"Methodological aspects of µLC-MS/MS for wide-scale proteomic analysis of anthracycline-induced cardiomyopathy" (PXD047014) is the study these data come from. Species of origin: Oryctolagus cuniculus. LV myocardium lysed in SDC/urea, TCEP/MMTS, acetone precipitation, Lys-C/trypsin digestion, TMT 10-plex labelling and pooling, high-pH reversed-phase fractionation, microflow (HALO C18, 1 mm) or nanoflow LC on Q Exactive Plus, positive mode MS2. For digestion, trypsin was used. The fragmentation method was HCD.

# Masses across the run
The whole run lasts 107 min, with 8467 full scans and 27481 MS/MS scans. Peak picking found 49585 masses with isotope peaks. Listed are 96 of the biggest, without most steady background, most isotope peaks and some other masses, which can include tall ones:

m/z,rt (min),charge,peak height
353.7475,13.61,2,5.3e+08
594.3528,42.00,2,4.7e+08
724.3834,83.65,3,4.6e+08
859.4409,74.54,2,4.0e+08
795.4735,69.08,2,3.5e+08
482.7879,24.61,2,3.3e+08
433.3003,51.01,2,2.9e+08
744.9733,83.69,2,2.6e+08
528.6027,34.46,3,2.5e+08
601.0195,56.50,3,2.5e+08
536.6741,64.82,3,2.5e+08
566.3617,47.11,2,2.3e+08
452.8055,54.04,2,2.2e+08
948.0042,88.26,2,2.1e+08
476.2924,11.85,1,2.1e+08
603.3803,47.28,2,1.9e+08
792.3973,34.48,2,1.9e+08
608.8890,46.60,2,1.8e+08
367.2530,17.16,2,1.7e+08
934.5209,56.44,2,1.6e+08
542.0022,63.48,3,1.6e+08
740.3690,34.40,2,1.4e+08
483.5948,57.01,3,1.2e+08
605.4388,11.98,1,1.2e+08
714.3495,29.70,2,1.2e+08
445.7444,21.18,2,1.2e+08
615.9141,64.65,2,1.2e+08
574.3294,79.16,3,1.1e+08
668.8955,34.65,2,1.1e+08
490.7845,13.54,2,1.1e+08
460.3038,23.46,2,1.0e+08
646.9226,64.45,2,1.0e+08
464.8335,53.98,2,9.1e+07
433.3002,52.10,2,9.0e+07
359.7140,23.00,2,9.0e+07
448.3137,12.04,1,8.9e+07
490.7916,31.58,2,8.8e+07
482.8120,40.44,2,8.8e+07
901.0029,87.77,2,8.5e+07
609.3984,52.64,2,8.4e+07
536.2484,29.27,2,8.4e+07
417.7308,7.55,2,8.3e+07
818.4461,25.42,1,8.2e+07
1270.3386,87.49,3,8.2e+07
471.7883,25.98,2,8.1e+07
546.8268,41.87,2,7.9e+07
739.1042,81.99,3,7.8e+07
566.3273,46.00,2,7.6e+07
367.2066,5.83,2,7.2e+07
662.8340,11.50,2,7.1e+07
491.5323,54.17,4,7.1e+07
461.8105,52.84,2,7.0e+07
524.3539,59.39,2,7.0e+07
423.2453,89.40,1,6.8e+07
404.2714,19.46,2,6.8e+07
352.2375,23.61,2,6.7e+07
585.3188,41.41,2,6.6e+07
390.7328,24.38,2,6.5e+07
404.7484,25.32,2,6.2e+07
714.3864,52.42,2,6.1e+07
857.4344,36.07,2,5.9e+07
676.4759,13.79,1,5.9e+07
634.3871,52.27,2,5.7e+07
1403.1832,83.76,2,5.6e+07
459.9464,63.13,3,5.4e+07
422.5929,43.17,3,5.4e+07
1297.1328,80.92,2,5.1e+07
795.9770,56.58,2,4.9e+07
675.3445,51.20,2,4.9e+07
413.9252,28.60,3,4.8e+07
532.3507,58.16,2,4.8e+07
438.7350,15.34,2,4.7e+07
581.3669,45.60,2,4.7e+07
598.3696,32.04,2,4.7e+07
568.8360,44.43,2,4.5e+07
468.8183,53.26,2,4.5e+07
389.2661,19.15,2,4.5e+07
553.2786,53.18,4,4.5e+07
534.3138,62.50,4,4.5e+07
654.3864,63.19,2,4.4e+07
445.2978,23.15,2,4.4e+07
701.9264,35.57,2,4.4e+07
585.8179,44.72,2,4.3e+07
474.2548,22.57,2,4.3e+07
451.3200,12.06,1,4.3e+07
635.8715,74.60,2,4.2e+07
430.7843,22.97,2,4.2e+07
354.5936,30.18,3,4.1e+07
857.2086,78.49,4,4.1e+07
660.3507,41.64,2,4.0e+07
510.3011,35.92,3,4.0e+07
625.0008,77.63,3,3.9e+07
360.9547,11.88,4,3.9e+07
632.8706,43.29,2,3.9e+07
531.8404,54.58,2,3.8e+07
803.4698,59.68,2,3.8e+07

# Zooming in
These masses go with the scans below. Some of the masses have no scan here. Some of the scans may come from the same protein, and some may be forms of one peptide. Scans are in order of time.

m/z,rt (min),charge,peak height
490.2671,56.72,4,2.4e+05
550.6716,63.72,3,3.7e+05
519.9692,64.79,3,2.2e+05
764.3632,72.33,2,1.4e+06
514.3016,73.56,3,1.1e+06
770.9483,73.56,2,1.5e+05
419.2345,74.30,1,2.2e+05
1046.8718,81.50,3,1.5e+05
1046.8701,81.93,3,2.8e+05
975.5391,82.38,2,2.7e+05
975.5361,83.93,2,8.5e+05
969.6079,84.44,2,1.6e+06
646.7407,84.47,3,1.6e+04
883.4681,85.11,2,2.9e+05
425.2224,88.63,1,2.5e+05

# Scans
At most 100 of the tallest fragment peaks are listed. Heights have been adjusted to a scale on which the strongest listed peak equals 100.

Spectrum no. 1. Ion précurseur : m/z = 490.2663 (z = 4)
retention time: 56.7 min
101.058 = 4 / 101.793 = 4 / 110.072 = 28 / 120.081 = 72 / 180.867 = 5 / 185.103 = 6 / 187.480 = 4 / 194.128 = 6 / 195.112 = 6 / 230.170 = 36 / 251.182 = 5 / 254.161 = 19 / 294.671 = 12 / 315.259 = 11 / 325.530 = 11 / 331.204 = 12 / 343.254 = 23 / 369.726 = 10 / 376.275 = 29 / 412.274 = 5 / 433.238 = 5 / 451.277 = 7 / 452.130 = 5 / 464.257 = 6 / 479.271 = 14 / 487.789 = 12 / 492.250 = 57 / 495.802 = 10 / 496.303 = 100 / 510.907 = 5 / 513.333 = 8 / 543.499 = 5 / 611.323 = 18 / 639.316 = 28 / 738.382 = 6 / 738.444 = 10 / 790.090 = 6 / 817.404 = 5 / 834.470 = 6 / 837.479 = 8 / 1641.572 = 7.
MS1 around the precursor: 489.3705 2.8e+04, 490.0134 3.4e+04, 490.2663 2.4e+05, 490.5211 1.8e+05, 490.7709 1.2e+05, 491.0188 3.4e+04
Match: [+229.1629]-IC[+45.9877]FVNDPRPQHK[+229.1629]
Confidence: 99%
From: Bleomycin hydrolase (BLMH, P13019)
Peak labels: imm. H at 110.072 | imm. F at 120.081 | intact tag at 230.170 | int PR at 254.161 | a1 at 315.259 | y6³⁺ at 331.204 | b1 at 343.254 | y4²⁺ at 369.726 | y1 at 376.275 | a2 at 464.257 | int PRPQ at 479.271 | y6-NH3²⁺ at 487.789 | b2 at 492.250 | y6²⁺ at 496.303 | y2 at 513.333 | a3 at 611.323 | b3 at 639.316 | b4 at 738.382 | y4 at 738.444

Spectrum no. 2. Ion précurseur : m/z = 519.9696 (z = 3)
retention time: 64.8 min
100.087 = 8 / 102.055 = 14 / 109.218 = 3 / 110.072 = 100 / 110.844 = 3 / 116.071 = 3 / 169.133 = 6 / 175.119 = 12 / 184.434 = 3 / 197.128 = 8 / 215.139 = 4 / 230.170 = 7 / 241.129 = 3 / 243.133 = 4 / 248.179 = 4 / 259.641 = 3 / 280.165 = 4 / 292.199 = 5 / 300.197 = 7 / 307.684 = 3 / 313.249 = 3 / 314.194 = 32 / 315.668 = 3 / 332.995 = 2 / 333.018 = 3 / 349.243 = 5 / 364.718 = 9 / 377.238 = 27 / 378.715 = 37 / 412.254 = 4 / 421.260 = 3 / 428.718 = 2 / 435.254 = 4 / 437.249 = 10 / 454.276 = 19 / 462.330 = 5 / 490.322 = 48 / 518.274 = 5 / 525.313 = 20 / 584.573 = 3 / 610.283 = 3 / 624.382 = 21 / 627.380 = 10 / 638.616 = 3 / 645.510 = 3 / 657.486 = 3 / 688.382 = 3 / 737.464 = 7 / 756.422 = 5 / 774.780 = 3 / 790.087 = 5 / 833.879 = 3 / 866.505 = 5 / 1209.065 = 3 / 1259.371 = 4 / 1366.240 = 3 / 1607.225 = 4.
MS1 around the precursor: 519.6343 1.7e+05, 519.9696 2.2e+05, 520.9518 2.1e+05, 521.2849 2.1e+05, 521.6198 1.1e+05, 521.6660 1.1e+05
Match: [+229.1629]-FLHELVAPVM[+15.9949]R via the M+1 peak
Confidence: 85%
Runners-up: [+229.1629]-FLHELVAP[+15.9949]VMR via the M+1 peak, 10%
The peaks do not settle the modification site.
From: Prenylcysteine oxidase 1 (PCYOX1, G1T0U8)
Peak labels, taking the likeliest candidate: imm. E at 102.055 | imm. H at 110.072 | int PV-CO at 169.133 | y1 at 175.119 | int PV at 197.128 | int EL-CO at 215.139 | intact tag at 230.170 | int EL at 243.133 | y4²⁺ at 259.641 | b3²⁺ at 314.194 | a1 at 349.243 | b1 at 377.238 | b4²⁺ at 378.715 | b5²⁺ at 435.254 | y4-CH4SO at 454.276 | a2 at 462.330 | b2 at 490.322 | y4 at 518.274 | y5-CH4SO at 525.313 | y6-CH4SO at 624.382 | b3 at 627.380 | y6 at 688.382 | y7-CH4SO at 737.464 | b4 at 756.422 | y8-CH4SO at 866.505

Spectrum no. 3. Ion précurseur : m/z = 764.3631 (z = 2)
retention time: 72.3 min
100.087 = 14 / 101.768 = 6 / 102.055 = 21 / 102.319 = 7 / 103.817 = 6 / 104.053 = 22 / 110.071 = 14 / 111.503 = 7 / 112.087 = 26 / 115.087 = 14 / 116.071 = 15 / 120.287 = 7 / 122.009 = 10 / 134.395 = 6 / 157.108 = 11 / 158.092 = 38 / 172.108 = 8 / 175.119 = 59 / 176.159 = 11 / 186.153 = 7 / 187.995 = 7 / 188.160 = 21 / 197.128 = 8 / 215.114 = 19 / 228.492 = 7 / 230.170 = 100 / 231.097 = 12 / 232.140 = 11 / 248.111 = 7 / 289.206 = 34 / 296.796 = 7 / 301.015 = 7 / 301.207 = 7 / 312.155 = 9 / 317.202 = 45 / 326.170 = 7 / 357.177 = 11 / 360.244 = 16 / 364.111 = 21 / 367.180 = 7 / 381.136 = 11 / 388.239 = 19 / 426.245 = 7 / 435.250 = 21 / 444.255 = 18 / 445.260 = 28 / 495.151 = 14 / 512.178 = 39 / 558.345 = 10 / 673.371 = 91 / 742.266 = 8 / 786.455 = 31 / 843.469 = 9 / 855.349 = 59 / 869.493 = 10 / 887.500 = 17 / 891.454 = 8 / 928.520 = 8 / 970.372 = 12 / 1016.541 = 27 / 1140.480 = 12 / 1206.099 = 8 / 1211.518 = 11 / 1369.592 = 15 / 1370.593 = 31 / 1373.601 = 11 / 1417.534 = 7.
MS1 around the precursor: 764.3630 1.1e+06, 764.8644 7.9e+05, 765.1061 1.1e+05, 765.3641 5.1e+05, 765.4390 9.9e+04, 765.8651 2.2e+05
Match: [+229.1629]-SAGLDLTEMC[+45.9877]GR
Confidence: 99%
From: Enoyl-CoA delta isomerase 1, mitochondrial (ECI1, G1U0Y6)
Peak labels: imm. E at 102.055 | imm. M at 104.053 | imm. R-NH3 at 112.087 | y1-H2O at 157.108 | y1-NH3 at 158.092 | y1 at 175.119 | y2-NH3 at 215.114 | intact tag at 230.170 | int TE at 231.097 | y2 at 232.140 | a1 at 289.206 | b1 at 317.202 | int AGLD at 357.177 | a2 at 360.244 | y3-NH3 at 364.111 | y3 at 381.136 | b2 at 388.239 | b3 at 445.260 | y4-NH3 at 495.151 | y4 at 512.178 | b4 at 558.345 | b5 at 673.371 | y6 at 742.266 | b6 at 786.455 | y7 at 855.349 | b7-H2O at 869.493 | b7 at 887.500 | y8 at 970.372 | b8 at 1016.541 | y10 at 1140.480 | y11 at 1211.518

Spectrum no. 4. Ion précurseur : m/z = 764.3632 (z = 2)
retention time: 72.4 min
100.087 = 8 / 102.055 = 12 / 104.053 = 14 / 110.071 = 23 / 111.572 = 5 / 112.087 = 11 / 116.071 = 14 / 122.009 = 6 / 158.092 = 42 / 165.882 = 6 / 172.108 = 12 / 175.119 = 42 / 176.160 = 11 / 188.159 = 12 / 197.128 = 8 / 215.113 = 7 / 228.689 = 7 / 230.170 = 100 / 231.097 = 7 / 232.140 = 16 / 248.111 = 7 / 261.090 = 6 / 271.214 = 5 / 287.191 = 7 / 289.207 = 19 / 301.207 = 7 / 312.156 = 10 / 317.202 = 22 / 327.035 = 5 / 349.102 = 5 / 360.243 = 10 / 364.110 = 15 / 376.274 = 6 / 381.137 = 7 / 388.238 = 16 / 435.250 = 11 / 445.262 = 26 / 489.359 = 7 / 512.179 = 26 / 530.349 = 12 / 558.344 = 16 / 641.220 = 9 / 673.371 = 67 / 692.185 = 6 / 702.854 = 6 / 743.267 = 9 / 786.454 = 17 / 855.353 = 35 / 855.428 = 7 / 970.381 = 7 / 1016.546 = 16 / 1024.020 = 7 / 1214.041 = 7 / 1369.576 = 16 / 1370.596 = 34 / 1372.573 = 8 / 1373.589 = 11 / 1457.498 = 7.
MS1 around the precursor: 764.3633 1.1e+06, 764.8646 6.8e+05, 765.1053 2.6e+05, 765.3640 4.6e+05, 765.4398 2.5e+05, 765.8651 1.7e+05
Same precursor as scan 3 and at about the same time. The peaks in common include that scan's b6, b8, y1, y2, y3, y4, y7 and y8.
Match: [+229.1629]-SAGLDLTEMC[+45.9877]GR
Confidence: 99%
From: Enoyl-CoA delta isomerase 1, mitochondrial (ECI1, G1U0Y6)
Peak labels: imm. E at 102.055 | imm. M at 104.053 | imm. R-NH3 at 112.087 | y1-NH3 at 158.092 | y1 at 175.119 | y2-NH3 at 215.113 | intact tag at 230.170 | int TE at 231.097 | y2 at 232.140 | int EM at 261.090 | a1 at 289.207 | b1 at 317.202 | a2 at 360.243 | y3-NH3 at 364.110 | y3 at 381.137 | b2 at 388.238 | b3 at 445.262 | y4 at 512.179 | a4 at 530.349 | b4 at 558.344 | y5 at 641.220 | b5 at 673.371 | b6 at 786.454 | y7 at 855.353 | y8 at 970.381 | b8 at 1016.546

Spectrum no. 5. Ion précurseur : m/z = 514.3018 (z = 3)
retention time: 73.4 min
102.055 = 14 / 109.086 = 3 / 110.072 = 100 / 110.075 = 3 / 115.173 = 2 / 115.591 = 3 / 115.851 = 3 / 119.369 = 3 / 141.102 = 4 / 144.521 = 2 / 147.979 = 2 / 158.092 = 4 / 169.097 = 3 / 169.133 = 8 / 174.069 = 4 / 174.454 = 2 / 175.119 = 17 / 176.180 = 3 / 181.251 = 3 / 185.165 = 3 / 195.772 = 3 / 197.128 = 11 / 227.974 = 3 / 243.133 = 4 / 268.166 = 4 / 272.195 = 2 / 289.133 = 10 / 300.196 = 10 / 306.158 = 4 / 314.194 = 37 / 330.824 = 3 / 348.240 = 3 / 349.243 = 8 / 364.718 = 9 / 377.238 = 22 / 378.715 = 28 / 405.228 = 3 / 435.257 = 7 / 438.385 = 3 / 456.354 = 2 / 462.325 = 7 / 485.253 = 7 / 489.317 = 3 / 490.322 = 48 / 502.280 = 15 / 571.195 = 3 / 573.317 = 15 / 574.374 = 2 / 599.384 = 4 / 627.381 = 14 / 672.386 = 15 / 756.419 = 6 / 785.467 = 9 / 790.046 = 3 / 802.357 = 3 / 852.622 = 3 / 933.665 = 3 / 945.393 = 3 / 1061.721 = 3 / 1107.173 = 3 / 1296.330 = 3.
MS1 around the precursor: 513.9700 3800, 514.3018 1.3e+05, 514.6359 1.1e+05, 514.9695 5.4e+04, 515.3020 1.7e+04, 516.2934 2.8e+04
Match: [+229.1629]-FLHELVAPVMR
Confidence: 99%
From: Prenylcysteine oxidase 1 (PCYOX1, G1T0U8)
Peak labels: imm. E at 102.055 | imm. H at 110.072 | int AP-CO at 141.102 | y1-NH3 at 158.092 | int AP at 169.097 | int PV-CO at 169.133 | y1 at 175.119 | int PV at 197.128 | y4-NH3²⁺ at 243.133 | int VAP at 268.166 | y2-NH3 at 289.133 | y2 at 306.158 | b3²⁺ at 314.194 | a1 at 349.243 | b1 at 377.238 | b4²⁺ at 378.715 | y3 at 405.228 | b5²⁺ at 435.257 | a2 at 462.325 | y4-NH3 at 485.253 | b2 at 490.322 | y4 at 502.280 | y5 at 573.317 | a3 at 599.384 | b3 at 627.381 | y6 at 672.386 | b4 at 756.419 | y7 at 785.467

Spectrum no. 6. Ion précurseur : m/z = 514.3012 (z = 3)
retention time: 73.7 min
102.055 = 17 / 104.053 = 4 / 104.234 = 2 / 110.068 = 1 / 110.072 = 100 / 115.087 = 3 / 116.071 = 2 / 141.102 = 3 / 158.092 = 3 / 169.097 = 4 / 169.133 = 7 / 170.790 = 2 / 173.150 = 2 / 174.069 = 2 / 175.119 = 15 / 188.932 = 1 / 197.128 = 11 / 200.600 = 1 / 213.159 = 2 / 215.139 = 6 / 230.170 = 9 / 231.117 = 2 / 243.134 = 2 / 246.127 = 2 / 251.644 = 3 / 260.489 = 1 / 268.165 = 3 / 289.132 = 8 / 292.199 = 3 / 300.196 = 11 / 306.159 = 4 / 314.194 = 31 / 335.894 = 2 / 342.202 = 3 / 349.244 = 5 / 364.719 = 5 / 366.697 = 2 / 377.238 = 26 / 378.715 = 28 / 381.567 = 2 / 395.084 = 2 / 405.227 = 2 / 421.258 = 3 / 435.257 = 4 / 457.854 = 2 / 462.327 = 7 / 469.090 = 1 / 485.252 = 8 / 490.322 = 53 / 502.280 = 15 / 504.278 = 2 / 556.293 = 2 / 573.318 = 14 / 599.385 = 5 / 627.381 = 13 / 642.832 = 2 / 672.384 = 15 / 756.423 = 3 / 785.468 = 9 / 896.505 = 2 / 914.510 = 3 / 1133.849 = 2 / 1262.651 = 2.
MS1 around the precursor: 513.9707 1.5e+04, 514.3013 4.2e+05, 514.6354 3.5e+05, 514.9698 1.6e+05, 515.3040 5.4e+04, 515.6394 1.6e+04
The same precursor as scan 5 and at about the same time. Recurring here: that scan's b5²⁺, y1, y2, y3, y4, y5, y6 and y7.
Match: [+229.1629]-FLHELVAPVMR
Confidence: 99%
From: Prenylcysteine oxidase 1 (PCYOX1, G1T0U8)
Peak labels: imm. E at 102.055 | imm. M at 104.053 | imm. H at 110.072 | int AP-CO at 141.102 | y1-NH3 at 158.092 | int AP at 169.097 | int PV-CO at 169.133 | y1 at 175.119 | int PV at 197.128 | int LV at 213.159 | intact tag at 230.170 | int VM at 231.117 | y4-NH3²⁺ at 243.134 | y4²⁺ at 251.644 | int VAP at 268.165 | y2-NH3 at 289.132 | y2 at 306.159 | b3²⁺ at 314.194 | int ELV at 342.202 | a1 at 349.244 | b1 at 377.238 | b4²⁺ at 378.715 | y3 at 405.227 | b5²⁺ at 435.257 | a2 at 462.327 | y4-NH3 at 485.252 | b2 at 490.322 | y4 at 502.280 | y5-NH3 at 556.293 | y5 at 573.318 | a3 at 599.385 | b3 at 627.381 | y6 at 672.384 | b4 at 756.423 | y7 at 785.468 | y8-H2O at 896.505 | y8 at 914.510

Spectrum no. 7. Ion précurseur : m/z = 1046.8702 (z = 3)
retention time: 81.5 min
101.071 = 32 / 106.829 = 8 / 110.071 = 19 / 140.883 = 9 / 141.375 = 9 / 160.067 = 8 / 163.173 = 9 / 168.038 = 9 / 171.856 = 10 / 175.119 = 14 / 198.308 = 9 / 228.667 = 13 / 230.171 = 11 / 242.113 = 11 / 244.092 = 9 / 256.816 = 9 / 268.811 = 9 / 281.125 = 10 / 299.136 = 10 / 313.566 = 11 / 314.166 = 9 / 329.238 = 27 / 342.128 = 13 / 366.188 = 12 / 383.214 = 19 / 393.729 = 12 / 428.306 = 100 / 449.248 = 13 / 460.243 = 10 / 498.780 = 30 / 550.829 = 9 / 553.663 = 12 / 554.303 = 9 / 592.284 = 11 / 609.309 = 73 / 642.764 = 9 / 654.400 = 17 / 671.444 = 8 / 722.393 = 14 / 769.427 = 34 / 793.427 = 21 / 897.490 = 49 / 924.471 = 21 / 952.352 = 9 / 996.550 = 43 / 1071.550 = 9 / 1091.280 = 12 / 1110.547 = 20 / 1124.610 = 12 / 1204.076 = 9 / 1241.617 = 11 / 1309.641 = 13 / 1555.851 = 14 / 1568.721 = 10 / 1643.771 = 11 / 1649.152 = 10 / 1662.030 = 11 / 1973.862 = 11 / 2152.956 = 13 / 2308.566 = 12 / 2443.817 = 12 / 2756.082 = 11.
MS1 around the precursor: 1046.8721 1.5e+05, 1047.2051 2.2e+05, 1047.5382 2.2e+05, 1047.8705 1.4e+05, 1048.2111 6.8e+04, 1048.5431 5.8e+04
Match: [+229.1629]-VVPEDQVQSTALSVM[+15.9949]AQWMAIPEHAR
Confidence: 99%
From: Enoyl-CoA delta isomerase 1, mitochondrial (ECI1, G1U0Y6)
Peak labels: imm. Q at 101.071 | imm. H at 110.071 | y1 at 175.119 | intact tag at 230.171 | int DQ at 244.092 | b1 at 329.238 | int PED at 342.128 | y3-NH3 at 366.188 | y3 at 383.214 | b2 at 428.306 | y5-NH3 at 592.284 | y5 at 609.309 | b4 at 654.400 | y6 at 722.393 | b5 at 769.427 | y7 at 793.427 | b6 at 897.490 | y8 at 924.471 | b7 at 996.550 | y9 at 1110.547 | b8 at 1124.610 | y11 at 1309.641

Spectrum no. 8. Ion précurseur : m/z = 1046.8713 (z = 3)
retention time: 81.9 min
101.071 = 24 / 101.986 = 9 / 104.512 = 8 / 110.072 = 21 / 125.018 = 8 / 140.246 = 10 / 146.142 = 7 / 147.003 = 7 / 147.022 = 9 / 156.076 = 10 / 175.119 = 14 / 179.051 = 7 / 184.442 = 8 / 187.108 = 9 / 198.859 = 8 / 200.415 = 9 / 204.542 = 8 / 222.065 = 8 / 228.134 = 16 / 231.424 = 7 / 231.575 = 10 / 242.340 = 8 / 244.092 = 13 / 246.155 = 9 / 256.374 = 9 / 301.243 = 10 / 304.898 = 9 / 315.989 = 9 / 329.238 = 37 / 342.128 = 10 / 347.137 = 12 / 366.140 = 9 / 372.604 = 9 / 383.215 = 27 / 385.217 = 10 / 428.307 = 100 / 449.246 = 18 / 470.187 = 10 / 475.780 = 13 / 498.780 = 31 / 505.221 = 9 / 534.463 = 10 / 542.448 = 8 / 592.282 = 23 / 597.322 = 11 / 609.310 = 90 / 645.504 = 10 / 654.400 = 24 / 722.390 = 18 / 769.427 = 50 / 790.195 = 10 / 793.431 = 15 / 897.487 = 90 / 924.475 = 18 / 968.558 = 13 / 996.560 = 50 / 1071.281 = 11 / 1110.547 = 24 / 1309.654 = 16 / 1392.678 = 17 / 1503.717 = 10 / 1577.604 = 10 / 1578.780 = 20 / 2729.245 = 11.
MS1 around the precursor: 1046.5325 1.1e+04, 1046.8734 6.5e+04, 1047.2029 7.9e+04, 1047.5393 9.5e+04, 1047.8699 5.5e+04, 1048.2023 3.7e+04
The same precursor as scan 7 and at about the same time. Recurring here: scan 7's y1, y3, y5, y6, y7, y8, y9 and y11.
Match: [+229.1629]-VVPEDQVQSTALSVM[+15.9949]AQWMAIPEHAR
Confidence: 99%
From: Enoyl-CoA delta isomerase 1, mitochondrial (ECI1, G1U0Y6)
Peak labels: imm. Q at 101.071 | imm. H at 110.072 | y1 at 175.119 | int SV at 187.108 | int QV at 228.134 | int DQ at 244.092 | y2 at 246.155 | a1 at 301.243 | b1 at 329.238 | int PED at 342.128 | int M[+15.9949]AQ at 347.137 | y3 at 383.215 | b2 at 428.307 | int PEDQ at 470.187 | y5-NH3 at 592.282 | y5 at 609.310 | b4 at 654.400 | y6 at 722.390 | b5 at 769.427 | y7 at 793.431 | b6 at 897.487 | y8 at 924.475 | a7 at 968.558 | b7 at 996.560 | y9 at 1110.547 | y11 at 1309.654 | y12-CH4SO at 1392.678 | y14-CH4SO at 1578.780

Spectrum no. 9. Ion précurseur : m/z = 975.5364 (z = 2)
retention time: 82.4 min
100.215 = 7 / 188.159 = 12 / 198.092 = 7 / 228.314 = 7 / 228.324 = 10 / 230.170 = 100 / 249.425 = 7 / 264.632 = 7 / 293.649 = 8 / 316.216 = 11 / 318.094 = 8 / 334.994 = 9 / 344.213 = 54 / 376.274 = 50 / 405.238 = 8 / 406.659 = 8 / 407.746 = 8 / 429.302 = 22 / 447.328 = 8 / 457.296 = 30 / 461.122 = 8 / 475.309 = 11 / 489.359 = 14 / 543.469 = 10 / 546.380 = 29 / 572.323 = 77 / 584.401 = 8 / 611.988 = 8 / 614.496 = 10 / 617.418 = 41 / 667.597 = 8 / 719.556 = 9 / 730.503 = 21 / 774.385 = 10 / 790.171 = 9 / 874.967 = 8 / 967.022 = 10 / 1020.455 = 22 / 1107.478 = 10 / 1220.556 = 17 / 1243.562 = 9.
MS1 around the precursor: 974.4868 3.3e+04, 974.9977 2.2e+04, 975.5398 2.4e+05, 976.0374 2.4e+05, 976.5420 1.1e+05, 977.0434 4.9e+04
Match: [+229.1629]-NLN[+0.9840]SDMDSILAGLK[+229.1629]
Confidence: 99%
From: Trifunctional enzyme subunit alpha, mitochondrial (HADHA, G1SXX5)
Peak labels: intact tag at 230.170 | a1 at 316.216 | int N[+0.9840]SD at 318.094 | b1 at 344.213 | y1 at 376.274 | a2 at 429.302 | b2 at 457.296 | y2 at 489.359 | y3 at 546.380 | b3 at 572.323 | y4 at 617.418 | y5 at 730.503 | b5 at 774.385 | precursor-NH3²⁺ at 967.022 | b7 at 1020.455 | b8 at 1107.478 | b9 at 1220.556

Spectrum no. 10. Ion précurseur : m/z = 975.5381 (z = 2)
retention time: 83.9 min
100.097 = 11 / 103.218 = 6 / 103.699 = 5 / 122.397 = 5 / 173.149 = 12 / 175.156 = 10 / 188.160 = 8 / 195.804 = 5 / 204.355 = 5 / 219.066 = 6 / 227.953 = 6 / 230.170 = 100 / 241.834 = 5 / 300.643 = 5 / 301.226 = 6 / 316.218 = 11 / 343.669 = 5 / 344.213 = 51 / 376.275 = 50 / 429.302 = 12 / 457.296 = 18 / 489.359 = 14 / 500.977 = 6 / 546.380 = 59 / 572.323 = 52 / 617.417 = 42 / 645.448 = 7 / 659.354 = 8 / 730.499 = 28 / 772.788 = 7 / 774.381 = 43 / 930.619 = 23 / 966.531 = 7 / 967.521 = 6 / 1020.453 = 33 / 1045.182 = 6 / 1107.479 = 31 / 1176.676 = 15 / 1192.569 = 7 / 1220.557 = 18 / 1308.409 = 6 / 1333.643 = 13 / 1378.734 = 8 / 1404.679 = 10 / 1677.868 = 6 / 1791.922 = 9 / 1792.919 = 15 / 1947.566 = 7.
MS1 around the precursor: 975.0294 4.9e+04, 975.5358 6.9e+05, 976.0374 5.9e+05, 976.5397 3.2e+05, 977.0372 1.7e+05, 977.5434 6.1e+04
The same precursor as scan 9, but 2 min later. Recurring here: scan 9's b7, b8, b9, y1, y2, y3, y4 and y5.
Match: [+229.1629]-NLN[+0.9840]SDMDSILAGLK[+229.1629]
Confidence: 99%
From: Trifunctional enzyme subunit alpha, mitochondrial (HADHA, G1SXX5)
Peak labels: intact tag at 230.170 | a1 at 316.218 | b1 at 344.213 | y1 at 376.275 | a2 at 429.302 | b2 at 457.296 | y2 at 489.359 | y3 at 546.380 | b3 at 572.323 | y4 at 617.417 | b4 at 659.354 | y5 at 730.499 | b5 at 774.381 | y7 at 930.619 | precursor-H2O²⁺ at 966.531 | b7 at 1020.453 | b8 at 1107.479 | y9 at 1176.676 | a9 at 1192.569 | b9 at 1220.557 | b10 at 1333.643 | y11 at 1378.734 | b11 at 1404.679

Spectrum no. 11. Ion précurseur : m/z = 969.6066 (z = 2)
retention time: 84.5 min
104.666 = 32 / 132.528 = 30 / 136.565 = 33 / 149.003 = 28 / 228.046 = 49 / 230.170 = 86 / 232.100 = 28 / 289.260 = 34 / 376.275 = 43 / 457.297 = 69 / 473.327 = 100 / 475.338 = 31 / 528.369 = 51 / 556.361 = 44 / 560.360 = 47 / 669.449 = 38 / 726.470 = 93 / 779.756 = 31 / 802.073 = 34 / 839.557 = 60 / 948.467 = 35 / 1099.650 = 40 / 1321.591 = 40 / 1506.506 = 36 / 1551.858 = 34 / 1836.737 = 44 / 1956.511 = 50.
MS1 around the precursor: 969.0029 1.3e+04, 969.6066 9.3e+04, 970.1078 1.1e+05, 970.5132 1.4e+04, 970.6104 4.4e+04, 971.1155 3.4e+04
Match: [+229.1629]-LNVIGIPSEIISPK[+229.1629]
Confidence: 99%
From: Pyruvate dehydrogenase phosphatase regulatory subunit, mitochondrial (PDPR, G1SP02)
Peak labels: intact tag at 230.170 | y1 at 376.275 | b2 at 457.297 | y2 at 473.327 | a3 at 528.369 | b3 at 556.361 | y3 at 560.360 | b4 at 669.449 | b5 at 726.470 | b6 at 839.557 | y8 at 1099.650

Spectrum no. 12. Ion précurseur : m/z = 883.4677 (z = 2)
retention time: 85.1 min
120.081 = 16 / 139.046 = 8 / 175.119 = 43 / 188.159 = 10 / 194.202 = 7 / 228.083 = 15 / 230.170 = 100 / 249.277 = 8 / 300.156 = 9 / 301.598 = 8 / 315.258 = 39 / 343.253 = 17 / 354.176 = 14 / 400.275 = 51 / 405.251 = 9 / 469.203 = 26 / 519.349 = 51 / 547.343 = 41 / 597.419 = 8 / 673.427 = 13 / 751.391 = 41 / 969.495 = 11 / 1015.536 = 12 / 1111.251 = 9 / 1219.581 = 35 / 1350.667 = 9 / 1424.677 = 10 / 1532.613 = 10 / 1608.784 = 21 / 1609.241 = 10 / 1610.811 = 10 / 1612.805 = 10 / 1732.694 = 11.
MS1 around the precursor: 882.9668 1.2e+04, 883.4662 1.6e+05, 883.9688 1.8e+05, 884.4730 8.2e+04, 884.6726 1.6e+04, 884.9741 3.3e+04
Match: [+229.1629]-LGFPGAQDLANMFR
Confidence: 80%
From: NmrA-like family domain-containing protein 1 (G1TU04), if the peptide is right
Peak labels: imm. F at 120.081 | y1 at 175.119 | intact tag at 230.170 | int DLA at 300.156 | a1 at 315.258 | b1 at 343.253 | int PGAQ at 354.176 | b2 at 400.275 | int PGAQD at 469.203 | a3 at 519.349 | b3 at 547.343 | y6 at 751.391 | b8 at 1015.536 | y11 at 1219.581

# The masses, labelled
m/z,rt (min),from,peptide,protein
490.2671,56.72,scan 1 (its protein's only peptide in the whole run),[+229.1629]-IC[+45.9877]FVNDPRPQHK[+229.1629],BLMH (rests on one peptide)
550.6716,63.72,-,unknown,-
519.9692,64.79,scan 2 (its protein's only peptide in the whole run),[+229.1629]-FLHELVAPVM[+15.9949]R via the M+1 peak (site uncertain),PCYOX1 (rests on one peptide)
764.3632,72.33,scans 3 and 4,[+229.1629]-SAGLDLTEMC[+45.9877]GR,ECI1
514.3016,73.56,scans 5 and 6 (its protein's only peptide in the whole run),[+229.1629]-FLHELVAPVMR,PCYOX1 (rests on one peptide)
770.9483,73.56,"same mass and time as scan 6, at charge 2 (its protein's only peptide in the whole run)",[+229.1629]-FLHELVAPVMR,PCYOX1 (rests on one peptide)
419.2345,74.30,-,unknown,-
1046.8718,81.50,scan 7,[+229.1629]-VVPEDQVQSTALSVM[+15.9949]AQWMAIPEHAR,ECI1
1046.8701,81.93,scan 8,[+229.1629]-VVPEDQVQSTALSVM[+15.9949]AQWMAIPEHAR,ECI1
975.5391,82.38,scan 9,[+229.1629]-NLN[+0.9840]SDMDSILAGLK[+229.1629],HADHA
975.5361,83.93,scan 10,[+229.1629]-NLN[+0.9840]SDMDSILAGLK[+229.1629],HADHA
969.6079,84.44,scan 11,[+229.1629]-LNVIGIPSEIISPK[+229.1629],PDPR
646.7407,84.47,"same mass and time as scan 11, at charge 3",[+229.1629]-LNVIGIPSEIISPK[+229.1629],PDPR
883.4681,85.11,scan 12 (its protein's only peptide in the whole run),[+229.1629]-LGFPGAQDLANMFR (uncertain),"NmrA-like family domain-containing protein 1 (G1TU04), if the peptide is right (rests on one peptide)"
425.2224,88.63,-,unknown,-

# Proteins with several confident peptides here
- Scans 3, 4, 7 and 8: 2 peptides of Enoyl-CoA delta isomerase 1, mitochondrial (ECI1, G1U0Y6). These scans cover residues 46-57 and 167-192 of its 243 residues.